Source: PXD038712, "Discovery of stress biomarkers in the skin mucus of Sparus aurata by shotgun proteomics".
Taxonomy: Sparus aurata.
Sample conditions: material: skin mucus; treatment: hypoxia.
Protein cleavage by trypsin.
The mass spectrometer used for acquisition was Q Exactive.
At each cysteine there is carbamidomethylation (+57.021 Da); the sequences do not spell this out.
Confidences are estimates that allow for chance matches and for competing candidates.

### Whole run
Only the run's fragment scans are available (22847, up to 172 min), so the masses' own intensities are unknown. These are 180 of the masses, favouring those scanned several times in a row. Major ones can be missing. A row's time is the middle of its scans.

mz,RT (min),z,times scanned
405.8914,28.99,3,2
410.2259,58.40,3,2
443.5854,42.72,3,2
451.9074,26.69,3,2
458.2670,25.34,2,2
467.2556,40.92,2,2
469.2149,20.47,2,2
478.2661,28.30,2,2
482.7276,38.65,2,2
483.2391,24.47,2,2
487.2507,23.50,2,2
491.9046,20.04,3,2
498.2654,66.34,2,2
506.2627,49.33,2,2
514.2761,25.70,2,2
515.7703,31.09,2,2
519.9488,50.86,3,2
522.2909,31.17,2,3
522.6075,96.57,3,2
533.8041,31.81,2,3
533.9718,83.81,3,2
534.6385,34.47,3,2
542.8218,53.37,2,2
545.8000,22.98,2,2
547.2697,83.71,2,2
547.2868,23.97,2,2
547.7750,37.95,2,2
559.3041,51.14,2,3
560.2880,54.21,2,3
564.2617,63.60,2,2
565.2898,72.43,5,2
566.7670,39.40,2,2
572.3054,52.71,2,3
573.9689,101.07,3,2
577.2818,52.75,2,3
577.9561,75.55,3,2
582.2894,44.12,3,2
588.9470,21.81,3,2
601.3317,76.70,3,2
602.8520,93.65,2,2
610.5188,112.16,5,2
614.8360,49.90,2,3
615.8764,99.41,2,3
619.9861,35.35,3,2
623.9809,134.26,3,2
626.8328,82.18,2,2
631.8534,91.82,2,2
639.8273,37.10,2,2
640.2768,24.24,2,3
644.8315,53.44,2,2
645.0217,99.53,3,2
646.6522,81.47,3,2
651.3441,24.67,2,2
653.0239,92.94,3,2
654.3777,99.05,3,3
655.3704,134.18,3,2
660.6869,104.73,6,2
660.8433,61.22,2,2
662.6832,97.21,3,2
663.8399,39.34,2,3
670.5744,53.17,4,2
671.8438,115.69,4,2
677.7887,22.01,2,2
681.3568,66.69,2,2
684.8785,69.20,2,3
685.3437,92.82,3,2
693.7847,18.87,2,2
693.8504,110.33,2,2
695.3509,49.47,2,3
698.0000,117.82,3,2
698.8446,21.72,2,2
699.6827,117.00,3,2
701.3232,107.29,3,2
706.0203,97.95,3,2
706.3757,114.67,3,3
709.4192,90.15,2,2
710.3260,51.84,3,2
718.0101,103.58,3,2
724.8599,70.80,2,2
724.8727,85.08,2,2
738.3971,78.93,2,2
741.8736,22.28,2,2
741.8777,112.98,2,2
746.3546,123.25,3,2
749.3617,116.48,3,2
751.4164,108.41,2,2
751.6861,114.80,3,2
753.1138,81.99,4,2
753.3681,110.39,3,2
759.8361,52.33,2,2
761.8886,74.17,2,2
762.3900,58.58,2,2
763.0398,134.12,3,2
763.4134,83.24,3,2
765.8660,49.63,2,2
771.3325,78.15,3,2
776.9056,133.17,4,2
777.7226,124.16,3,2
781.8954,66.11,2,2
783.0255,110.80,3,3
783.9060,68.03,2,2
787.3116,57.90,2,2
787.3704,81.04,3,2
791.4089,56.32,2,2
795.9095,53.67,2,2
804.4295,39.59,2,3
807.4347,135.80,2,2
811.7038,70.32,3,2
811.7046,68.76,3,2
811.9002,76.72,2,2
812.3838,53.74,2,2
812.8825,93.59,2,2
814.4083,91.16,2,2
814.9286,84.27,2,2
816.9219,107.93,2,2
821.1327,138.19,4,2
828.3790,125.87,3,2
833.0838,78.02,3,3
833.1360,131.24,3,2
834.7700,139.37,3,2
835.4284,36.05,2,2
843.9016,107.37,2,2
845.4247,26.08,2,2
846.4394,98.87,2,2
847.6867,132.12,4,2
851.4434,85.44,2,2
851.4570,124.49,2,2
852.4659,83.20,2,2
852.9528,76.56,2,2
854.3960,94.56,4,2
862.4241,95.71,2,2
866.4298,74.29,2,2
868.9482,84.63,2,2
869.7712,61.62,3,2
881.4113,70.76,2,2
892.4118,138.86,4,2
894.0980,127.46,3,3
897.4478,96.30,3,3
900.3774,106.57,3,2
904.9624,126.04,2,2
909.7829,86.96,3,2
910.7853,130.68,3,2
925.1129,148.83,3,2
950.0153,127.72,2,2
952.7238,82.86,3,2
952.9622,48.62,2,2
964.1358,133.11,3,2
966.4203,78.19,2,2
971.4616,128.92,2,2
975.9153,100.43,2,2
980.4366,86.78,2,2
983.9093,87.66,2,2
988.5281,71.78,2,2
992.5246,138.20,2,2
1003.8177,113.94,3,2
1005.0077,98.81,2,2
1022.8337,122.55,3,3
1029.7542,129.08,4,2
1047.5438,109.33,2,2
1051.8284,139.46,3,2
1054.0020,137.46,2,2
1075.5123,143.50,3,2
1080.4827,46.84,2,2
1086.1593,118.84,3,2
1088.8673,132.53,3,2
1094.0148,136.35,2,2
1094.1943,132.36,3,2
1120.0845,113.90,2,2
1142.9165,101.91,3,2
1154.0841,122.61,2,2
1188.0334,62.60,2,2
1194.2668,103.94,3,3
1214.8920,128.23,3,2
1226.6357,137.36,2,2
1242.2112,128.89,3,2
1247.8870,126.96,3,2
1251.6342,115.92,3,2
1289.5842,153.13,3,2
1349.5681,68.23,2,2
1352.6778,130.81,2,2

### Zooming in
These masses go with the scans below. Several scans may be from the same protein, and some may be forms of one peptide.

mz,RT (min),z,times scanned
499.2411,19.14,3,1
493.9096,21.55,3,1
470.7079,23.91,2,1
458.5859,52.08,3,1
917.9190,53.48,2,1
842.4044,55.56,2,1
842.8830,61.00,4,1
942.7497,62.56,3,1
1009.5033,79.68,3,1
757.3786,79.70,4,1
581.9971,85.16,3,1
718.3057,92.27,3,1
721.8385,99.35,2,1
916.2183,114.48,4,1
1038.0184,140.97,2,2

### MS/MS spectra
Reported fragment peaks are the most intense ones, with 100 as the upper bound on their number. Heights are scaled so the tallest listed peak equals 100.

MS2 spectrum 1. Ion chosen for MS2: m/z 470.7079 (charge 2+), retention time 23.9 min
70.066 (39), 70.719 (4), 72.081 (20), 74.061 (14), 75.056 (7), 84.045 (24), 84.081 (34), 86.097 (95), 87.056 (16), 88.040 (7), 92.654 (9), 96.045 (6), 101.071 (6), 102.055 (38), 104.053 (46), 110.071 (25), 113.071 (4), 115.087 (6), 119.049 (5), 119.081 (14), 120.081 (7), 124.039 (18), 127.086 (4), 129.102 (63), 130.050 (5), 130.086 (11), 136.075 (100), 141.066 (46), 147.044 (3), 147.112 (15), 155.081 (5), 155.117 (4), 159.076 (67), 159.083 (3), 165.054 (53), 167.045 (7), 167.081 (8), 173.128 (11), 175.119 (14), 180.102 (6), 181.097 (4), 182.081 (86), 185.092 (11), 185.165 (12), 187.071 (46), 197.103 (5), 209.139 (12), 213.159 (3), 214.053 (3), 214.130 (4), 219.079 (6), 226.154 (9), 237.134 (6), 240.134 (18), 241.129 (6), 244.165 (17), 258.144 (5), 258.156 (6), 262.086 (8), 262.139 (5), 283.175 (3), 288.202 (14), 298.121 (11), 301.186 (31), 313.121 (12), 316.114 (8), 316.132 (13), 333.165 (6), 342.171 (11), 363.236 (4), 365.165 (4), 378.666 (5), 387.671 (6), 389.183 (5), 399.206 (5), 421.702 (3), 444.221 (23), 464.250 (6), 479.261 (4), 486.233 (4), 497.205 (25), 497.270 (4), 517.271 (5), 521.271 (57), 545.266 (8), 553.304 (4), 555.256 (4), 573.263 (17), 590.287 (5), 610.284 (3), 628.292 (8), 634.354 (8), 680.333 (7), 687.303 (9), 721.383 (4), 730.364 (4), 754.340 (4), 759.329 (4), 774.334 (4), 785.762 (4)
Sequence: GEEKPSMY
Confidence: fairly high, 90%
Protein: Proteasome activator subunit 2 (PSME2, A0A671YD76)
Peak annotations: 136.08: imm. Y, 182.08: y1+, 159.08: a2+, 187.07: b2+, 104.05: imm. M, 70.07: imm. P, 102.06: imm. E, 84.08: imm. K-NH3, 497.21: y4+, 84.05: imm. E-H2O, 316.13: int PSM, 313.12: y2+, 298.12: int PSM-H2O, 316.11: b3+, 628.29: b6+, 754.34: y6+, 759.33: b7+, 610.28: b6-H2O+

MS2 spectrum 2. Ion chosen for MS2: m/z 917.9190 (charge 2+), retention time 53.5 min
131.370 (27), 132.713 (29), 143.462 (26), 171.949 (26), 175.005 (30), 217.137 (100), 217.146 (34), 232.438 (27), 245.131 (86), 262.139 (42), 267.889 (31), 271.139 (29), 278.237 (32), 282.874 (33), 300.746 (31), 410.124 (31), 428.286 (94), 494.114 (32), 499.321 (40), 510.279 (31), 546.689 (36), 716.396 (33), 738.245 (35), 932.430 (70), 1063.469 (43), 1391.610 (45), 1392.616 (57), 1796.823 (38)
Sequence: MLAQAQEMGEQENIDK
Confidence: fairly high, 90%
Protein: Flap endonuclease 1 (FEN1, A0A671UJQ2)
Peak annotations: 217.14: a2+, 245.13: b2+, 932.43: y8+, 1392.62: y12+ 13C, 1391.61: y12+, 1063.47: y9+, 262.14: y2+, 271.14: int AQA

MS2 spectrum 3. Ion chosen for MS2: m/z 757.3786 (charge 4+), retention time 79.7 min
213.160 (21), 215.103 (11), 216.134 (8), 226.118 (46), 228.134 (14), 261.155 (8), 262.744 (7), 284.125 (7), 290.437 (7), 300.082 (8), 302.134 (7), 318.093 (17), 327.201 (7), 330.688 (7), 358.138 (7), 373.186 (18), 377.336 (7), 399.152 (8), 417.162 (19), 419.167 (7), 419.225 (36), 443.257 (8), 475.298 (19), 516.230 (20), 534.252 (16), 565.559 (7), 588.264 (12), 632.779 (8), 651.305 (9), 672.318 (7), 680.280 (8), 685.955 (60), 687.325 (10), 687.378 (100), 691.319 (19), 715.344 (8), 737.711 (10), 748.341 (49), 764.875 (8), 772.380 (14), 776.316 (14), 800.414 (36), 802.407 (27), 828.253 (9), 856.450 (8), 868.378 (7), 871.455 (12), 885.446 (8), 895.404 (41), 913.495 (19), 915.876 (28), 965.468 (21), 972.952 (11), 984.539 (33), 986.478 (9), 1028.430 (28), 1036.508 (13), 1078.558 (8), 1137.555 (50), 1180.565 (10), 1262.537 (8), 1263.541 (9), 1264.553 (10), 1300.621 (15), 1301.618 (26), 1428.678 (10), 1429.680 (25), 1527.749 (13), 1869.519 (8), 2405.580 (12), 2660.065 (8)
Sequence: LVSKQEDLAVDSDVVQYTAYDPDTARK
Confidence: high, 99%
Protein: Cadherin-1 (CDH1, A0A0E3DBY0)
Peak annotations: 687.38: y6+, 1137.56: y10+, 800.41: b7+, 984.54: b9+, 802.41: y7+, 213.16: b2+, 965.47: y8+, 475.30: y4+, 913.50: b8+, 417.16: int VDSD, 318.09: int DSD, 1300.62: y11+, 1036.51: y9+, 1527.75: y13+, 1428.68: y12+, 300.08: int DSD-H2O, 302.13: int VDS, 327.20: int VVQ, 284.13: int VDS-H2O

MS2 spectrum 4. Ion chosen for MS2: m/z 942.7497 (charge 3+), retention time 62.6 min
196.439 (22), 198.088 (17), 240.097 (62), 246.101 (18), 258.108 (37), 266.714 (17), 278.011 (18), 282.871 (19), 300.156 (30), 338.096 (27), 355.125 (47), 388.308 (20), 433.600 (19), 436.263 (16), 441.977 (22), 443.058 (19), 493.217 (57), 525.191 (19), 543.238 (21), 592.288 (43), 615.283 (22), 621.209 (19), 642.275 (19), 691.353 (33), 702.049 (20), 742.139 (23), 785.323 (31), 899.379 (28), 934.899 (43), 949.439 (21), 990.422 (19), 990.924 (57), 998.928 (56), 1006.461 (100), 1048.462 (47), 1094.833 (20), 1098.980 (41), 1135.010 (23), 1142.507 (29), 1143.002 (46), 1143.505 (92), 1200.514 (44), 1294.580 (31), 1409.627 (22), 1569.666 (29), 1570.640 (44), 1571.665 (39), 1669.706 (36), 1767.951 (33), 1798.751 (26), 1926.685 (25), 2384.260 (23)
Sequence: GLEQDSTVQAEVCDCKGEEVVCTGR
Confidence: high, 99%
Protein: Cadherin-1 (CDH1, A0A0E3DBY0)
Peak annotations: 1006.46: y9+, 1143.51: y20++ 13C2, 240.10: int EQ-H2O, 493.22: y4+, 998.93: y17++, 1048.46: y18++, 1143.00: y20++ 13C, 934.90: y16++, 592.29: y5+, 1098.98: y19++, 258.11: int EQ, 691.35: y6+, 1294.58: y11+, 785.32: y13++, 300.16: b3+, 1142.51: y20++, 899.38: y15++, 1409.63: y12+, 543.24: b5+, 949.44: y8+, 990.42: y17-NH3++

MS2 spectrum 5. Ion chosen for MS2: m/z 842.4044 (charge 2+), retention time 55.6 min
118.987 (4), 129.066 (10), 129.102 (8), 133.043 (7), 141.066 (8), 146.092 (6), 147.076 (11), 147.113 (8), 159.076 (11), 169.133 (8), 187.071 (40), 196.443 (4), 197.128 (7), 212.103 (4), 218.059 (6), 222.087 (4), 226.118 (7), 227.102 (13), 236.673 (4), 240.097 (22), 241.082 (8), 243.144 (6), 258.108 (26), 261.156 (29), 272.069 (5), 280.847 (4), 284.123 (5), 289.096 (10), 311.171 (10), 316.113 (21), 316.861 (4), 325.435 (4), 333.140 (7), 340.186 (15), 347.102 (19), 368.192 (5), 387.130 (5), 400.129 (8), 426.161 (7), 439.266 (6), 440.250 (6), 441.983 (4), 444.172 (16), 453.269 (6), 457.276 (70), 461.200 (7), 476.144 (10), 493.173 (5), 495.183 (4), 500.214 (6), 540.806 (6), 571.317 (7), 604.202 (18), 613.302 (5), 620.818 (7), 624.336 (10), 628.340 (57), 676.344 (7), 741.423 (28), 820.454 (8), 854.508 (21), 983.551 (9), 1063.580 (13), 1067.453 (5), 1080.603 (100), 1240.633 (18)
Sequence: GEEQCPELIGNPVNK
Confidence: high, 99%
Protein: Glutamate--cysteine ligase (GCLC, A0A671YMF6)
Peak annotations: 1080.60: y10+, 457.28: y4+, 628.34: y6+, 187.07: b2+, 261.16: y2+, 741.42: y7+, 258.11: int EQ, 240.10: int EQ-H2O, 854.51: y8+, 316.11: b3+, 1240.63: y11+, 604.20: b5+, 444.17: b4+, 340.19: int PEL, 1063.58: y10-NH3+, 227.10: int PE, 159.08: a2+, 624.34: int PELIGN, 311.17: int NPV, 289.10: int QC, 983.55: y9+, 147.11: y1+, 169.13: int PV-CO, 129.10: y1-H2O+, 133.04: imm. C(cam), 197.13: int PV, 571.32: y5+, 426.16: b4-H2O+, 620.82: y11++, 453.27: int PELI, 439.27: y4-H2O+, 540.81: y10++, 500.21: int CPEL, 440.25: y4-NH3+, 243.14: y2-H2O+, 368.19: int GNPV, 387.13: int CPE, 212.10: int NP

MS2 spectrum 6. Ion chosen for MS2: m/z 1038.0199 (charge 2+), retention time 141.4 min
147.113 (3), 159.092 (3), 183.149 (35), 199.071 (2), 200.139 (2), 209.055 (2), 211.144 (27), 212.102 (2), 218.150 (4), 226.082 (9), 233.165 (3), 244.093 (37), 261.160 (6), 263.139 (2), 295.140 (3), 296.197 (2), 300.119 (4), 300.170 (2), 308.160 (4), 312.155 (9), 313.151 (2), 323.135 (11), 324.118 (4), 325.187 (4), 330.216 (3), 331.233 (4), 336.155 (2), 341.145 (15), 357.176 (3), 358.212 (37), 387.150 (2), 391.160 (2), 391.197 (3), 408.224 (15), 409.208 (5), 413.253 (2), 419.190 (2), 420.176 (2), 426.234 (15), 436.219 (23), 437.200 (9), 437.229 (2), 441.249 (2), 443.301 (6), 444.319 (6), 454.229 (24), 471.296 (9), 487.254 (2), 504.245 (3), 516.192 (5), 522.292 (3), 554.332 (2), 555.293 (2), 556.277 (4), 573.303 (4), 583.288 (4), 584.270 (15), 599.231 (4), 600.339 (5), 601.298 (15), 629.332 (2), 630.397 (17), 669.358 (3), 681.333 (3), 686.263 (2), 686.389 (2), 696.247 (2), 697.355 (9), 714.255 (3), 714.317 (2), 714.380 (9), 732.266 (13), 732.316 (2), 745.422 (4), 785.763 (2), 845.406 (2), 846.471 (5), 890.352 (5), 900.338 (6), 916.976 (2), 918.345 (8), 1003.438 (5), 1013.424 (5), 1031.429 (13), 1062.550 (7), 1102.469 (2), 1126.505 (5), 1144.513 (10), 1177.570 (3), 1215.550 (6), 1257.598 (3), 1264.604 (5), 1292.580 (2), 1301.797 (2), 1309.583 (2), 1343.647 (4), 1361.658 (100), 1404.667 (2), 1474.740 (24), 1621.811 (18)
Sequence: ENPIFLPSDSETDWLLAK
Confidence: high, 99%
Protein: Uncharacterized protein (LOC115573999, A0A671WVG5)
Peak annotations: 1361.66: y12+, 244.09: b2+, 358.21: int PIF, 183.15: int PI-CO, 211.14: int PI, 454.23: b4+, 1474.74: y13+, 436.22: b4-H2O+, 1621.81: y14+, 630.40: y5+, 341.15: b3+, 426.23: a4+, 601.30: b5+, 584.27: b5-NH3+, 323.14: b3-H2O+, 714.38: b6+, 437.20: b4-NH3+, 697.36: b6-NH3+, 471.30: int PIFL, 226.08: b2-H2O+, 1062.55: y9+, 444.32: y4+, 261.16: int IF, 846.47: y7+, 1264.60: y11+, 516.19: int PSDSE, 1343.65: y12-H2O+, 583.29: b5-H2O+, 573.30: a5+, 218.15: y2+, 745.42: y6+, 331.23: y3+, 324.12: b3-NH3+, 300.12: int PSD, 325.19: int NPI, 233.17: int IF-CO, 1177.57: y10+, 159.09: imm. W, 147.11: y1+, 681.33: y12++, 686.39: a6+, 387.15: int PSDS, 300.17: int WL, 212.10: int NP, 313.15: a3+, 200.14: y2-H2O+, 413.25: int WLL

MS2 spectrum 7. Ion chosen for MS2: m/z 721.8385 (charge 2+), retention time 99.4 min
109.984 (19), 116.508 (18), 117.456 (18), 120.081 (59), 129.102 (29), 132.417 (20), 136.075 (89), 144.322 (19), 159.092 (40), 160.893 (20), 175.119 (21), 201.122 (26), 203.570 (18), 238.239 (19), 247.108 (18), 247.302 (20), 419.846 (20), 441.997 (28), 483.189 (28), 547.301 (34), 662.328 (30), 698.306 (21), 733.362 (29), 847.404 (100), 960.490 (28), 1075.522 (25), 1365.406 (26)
Sequence: FGYDINADVLCR
Confidence: high, 99%
Protein: Proteasome subunit alpha type (LOC115597562, A0A671UPK0)
Peak annotations: 847.40: y7+, 136.08: imm. Y, 120.08: imm. F, 547.30: y4+, 662.33: y5+, 733.36: y6+, 483.19: b4+, 960.49: y8+, 1075.52: y9+, 175.12: y1+

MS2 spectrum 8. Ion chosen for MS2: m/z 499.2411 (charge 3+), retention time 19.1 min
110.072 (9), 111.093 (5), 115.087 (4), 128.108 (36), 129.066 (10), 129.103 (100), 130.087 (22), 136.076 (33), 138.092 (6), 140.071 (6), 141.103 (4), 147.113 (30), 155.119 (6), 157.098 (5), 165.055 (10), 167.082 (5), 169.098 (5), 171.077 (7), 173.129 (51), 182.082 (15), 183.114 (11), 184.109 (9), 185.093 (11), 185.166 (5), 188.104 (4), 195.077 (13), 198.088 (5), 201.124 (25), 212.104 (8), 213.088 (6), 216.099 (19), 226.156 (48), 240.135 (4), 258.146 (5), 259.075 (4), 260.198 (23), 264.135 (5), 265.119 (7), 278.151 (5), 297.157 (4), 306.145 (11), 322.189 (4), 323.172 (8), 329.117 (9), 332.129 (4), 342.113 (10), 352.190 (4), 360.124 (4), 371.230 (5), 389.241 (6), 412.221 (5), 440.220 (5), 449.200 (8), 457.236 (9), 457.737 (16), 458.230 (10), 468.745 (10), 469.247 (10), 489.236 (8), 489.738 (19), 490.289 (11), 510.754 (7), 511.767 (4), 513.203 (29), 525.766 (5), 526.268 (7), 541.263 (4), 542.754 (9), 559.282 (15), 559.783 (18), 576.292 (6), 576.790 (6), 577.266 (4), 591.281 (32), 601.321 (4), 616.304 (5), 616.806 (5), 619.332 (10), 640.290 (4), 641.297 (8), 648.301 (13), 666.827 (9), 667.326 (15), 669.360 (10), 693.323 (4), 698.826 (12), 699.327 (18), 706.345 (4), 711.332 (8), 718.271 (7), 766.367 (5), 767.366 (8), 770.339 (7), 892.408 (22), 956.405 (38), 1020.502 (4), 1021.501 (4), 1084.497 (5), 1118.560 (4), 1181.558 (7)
Sequence: VTNPKGEEKPSM[Oxidation]Y
Confidence: high, 99%
Protein: Proteasome activator subunit 2 (PSME2, A0A671YD76)
Peak annotations: 173.13: a2+, 956.41: y8+, 136.08: imm. Y, 591.28: y10++, 513.20: y4+, 201.12: b2+, 892.41: y8-CH4SO+, 559.78: y10-CH4SO++ 13C, 699.33: y12++ 13C, 182.08: y1+, 559.28: y10-CH4SO++, 667.33: y12-CH4SO++ 13C, 648.30: y11++, 698.83: y12++, 183.11: b2-H2O+, 669.36: int PKGEEK, 666.83: y12-CH4SO++, 542.75: y9++, 329.12: y2+, 641.30: y5+, 770.34: y6+, 265.12: y2-CH4SO+, 1181.56: y10+, 510.75: y9-CH4SO++, 1084.50: y9+, 616.81: y11-CH4SO++ 13C, 616.30: y11-CH4SO++, 412.22: b4+, 1021.50: y9-CH4SO+ 13C, 332.13: int PSM[Oxidation], 297.16: b3-H2O+, 1020.50: y9-CH4SO+, 541.26: int PKGEE, 706.35: y6-CH4SO+

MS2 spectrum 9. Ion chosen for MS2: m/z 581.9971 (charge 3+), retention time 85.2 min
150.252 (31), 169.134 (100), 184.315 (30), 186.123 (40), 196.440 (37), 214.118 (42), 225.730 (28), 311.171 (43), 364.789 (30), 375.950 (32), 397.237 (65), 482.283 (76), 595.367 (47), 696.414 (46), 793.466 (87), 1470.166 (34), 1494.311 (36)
Sequence: LSKDPEAPIPHALSLR
Confidence: low, 60%
Other contenders: anything else (low, 40%)
Protein: Semaphorin 6Cb (SEMA6C, A0A671VFN5), if the peptide is right
Peak annotations: 793.47: y7+, 397.24: y7++, 696.41: y6+

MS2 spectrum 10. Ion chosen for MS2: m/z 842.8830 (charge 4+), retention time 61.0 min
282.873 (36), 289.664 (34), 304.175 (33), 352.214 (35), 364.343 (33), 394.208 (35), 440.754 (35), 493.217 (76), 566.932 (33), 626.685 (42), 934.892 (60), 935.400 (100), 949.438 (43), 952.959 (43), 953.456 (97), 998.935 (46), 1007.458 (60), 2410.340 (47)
Relative to scan 4, this peptide measures about 542.28 Da heavier. The peaks in common include that scan's y4+, y8+, y16++ and y17++.
Sequence: VADTRGLEQDSTVQAEVCDCKGEEVVCTGR
Confidence: low, 60%
Other contenders: anything else (low, 40%)
Protein: Cadherin-1 (CDH1, A0A0E3DBY0), if the peptide is right
Peak annotations: 935.40: y16++ 13C, 953.46: b9-NH3+, 493.22: y4+, 934.89: y16++, 998.94: y17++, 949.44: y8+

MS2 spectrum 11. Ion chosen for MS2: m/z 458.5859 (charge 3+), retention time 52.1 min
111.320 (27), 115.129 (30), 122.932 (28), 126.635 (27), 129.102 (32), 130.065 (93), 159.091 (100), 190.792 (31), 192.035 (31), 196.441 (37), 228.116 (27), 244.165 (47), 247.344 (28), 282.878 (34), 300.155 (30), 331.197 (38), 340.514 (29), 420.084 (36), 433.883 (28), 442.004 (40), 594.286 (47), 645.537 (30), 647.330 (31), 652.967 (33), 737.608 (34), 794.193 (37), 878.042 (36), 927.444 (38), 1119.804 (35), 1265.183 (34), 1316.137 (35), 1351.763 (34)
Sequence: KLGELWSTQSPK
Confidence: fairly high, 90%
Protein: High mobility group protein B2 (HMGB2, A0A671UQI4)
Peak annotations: 159.09: imm. W, 244.17: y2+, 331.20: y3+, 129.10: y1-H2O+, 647.33: y6+

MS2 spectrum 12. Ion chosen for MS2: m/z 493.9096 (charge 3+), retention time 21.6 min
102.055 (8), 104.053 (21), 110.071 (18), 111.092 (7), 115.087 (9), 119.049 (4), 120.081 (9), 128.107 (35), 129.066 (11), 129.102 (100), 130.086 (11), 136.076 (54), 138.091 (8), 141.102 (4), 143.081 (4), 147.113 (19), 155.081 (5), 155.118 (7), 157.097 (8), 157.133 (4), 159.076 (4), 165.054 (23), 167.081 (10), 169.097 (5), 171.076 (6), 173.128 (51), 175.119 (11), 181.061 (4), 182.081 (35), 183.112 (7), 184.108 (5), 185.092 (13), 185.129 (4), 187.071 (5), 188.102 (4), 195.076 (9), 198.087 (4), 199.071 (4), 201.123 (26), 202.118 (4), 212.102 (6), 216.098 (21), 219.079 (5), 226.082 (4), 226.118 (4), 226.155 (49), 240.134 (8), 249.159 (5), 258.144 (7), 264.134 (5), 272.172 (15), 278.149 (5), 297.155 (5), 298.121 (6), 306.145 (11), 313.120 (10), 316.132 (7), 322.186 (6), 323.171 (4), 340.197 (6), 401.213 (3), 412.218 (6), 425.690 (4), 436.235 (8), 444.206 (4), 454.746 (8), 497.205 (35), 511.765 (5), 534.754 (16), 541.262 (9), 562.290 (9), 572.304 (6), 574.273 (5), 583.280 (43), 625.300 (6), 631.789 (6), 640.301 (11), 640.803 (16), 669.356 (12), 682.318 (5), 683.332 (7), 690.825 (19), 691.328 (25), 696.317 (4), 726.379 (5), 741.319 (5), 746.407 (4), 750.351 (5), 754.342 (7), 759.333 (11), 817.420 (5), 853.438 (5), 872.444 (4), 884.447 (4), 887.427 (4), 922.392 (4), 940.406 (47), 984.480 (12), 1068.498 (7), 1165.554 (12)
Relative to scan 8, the neutral mass is about 15.99 Da lighter. The peaks in common include that scan's b2+, b4+ and y1+. Moved by the same mass: that scan's y2+ to 313.12, y4+ to 497.21, y5+ to 625.30, y6+ to 754.34, y8+ to 940.41.
Sequence: VTNPKGEEKPSMY
Confidence: high, 99%
Protein: Proteasome activator subunit 2 (PSME2, A0A671YD76)
Peak annotations: 136.08: imm. Y, 173.13: a2+, 940.41: y8+, 583.28: y10++, 182.08: y1+, 497.21: y4+, 201.12: b2+, 691.33: y12++ 13C, 104.05: imm. M, 690.83: y12++, 534.75: y9++, 640.80: y11++ 13C, 1165.55: y10+, 669.36: int PKGEEK, 640.30: y11++, 313.12: y2+, 541.26: int PKGEE, 102.06: imm. E, 316.13: int PSM, 183.11: b2-H2O+, 754.34: y6+, 1068.50: y9+, 625.30: y5+, 298.12: int PSM-H2O, 340.20: int NPK, 412.22: b4+, 631.79: y11-NH3++, 297.16: b3-H2O+, 682.32: y12-NH3++, 574.27: y10-H2O++, 726.38: b7+, 922.39: y8-H2O+, 444.21: int KGEE

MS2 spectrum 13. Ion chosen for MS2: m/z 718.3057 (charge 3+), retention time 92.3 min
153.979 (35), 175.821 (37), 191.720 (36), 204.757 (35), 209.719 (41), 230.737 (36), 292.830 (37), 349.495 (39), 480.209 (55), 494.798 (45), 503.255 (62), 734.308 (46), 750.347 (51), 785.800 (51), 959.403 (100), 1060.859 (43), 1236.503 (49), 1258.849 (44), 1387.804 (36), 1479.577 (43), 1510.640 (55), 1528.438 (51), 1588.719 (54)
Sequence: CTPSPFVEEFPEDDGEAAR
Confidence: low, 60%
Other contenders: anything else (low, 40%)
Protein: Glutamate--cysteine ligase (GCLC, A0A671YMF6), if the peptide is right
Peak annotations: 959.40: y9+, 503.26: y5+, 480.21: y9++

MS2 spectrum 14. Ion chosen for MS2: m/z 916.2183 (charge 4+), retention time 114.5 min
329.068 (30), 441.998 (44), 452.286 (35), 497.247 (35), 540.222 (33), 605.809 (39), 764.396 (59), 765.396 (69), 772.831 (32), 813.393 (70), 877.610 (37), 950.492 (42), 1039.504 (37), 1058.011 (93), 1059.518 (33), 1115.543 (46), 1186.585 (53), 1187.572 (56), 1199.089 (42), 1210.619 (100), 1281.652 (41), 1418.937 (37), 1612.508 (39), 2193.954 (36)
Sequence: LCNKEPAPQLLPVTDKDGPSFAAPYSVTLQGMSK at M+2
Confidence: low, 55%
Other contenders: anything else (low, 45%)
Protein: Cadherin-1 (CDH1, A0A0E3DBY0), if the peptide is right
Peak annotations: 1210.62: y11+, 813.39: b7+, 765.40: y7+ 13C, 764.40: y7+, 950.49: y9+, 1281.65: y12+, 605.81: y11++, 452.29: int PQLL

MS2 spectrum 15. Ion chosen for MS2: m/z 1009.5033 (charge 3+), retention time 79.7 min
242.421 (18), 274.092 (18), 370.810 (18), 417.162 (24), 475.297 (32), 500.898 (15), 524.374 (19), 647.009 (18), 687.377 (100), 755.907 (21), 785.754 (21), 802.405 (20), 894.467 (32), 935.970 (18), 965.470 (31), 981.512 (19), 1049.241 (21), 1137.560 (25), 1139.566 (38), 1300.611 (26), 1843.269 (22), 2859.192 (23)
Same neutral mass as scan 3, in a different charge state and at about the same time. The peaks in common include that scan's y4+, y6+, y7+, y8+, y10+ and y11+.
Sequence: LVSKQEDLAVDSDVVQYTAYDPDTARK
Confidence: low, 60%
Other contenders: anything else (low, 40%)
Protein: Cadherin-1 (CDH1, A0A0E3DBY0), if the peptide is right
Peak annotations: 687.38: y6+, 475.30: y4+, 965.47: y8+, 1300.61: y11+, 1137.56: y10+, 417.16: int VDSD, 802.41: y7+

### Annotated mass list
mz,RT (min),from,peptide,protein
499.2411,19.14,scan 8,VTNPKGEEKPSM[Oxidation]Y,PSME2
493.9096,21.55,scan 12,VTNPKGEEKPSMY,PSME2
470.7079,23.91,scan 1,GEEKPSMY,PSME2
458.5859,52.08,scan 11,KLGELWSTQSPK,HMGB2
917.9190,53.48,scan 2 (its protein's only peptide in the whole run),MLAQAQEMGEQENIDK,FEN1 (rests on one peptide)
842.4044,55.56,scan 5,GEEQCPELIGNPVNK,GCLC
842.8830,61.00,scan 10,VADTRGLEQDSTVQAEVCDCKGEEVVCTGR (uncertain),"CDH1, if the peptide is right"
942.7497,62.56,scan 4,GLEQDSTVQAEVCDCKGEEVVCTGR,CDH1
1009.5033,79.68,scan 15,LVSKQEDLAVDSDVVQYTAYDPDTARK (uncertain),"CDH1, if the peptide is right"
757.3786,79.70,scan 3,LVSKQEDLAVDSDVVQYTAYDPDTARK,CDH1
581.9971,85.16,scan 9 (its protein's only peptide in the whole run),LSKDPEAPIPHALSLR (uncertain),"SEMA6C, if the peptide is right (rests on one peptide)"
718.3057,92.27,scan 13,CTPSPFVEEFPEDDGEAAR (uncertain),"GCLC, if the peptide is right"
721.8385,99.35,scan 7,FGYDINADVLCR,Proteasome subunit alpha type (A0A671UPK0)
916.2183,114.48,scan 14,LCNKEPAPQLLPVTDKDGPSFAAPYSVTLQGMSK at M+2 (uncertain),"CDH1, if the peptide is right"
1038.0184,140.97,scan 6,ENPIFLPSDSETDWLLAK,Uncharacterized protein (A0A671WVG5)

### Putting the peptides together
- Scans 1, 8 and 12: 2 peptides of Proteasome activator subunit 2 (PSME2, A0A671YD76). These scans cover residues 188-200 of its 200 residues.
- Scans 3 and 4: 2 peptides of Cadherin-1 (CDH1, A0A0E3DBY0). These scans cover residues 516-542 and 696-720 of its 902 residues. Scans 10, 14 and 15 may belong here too.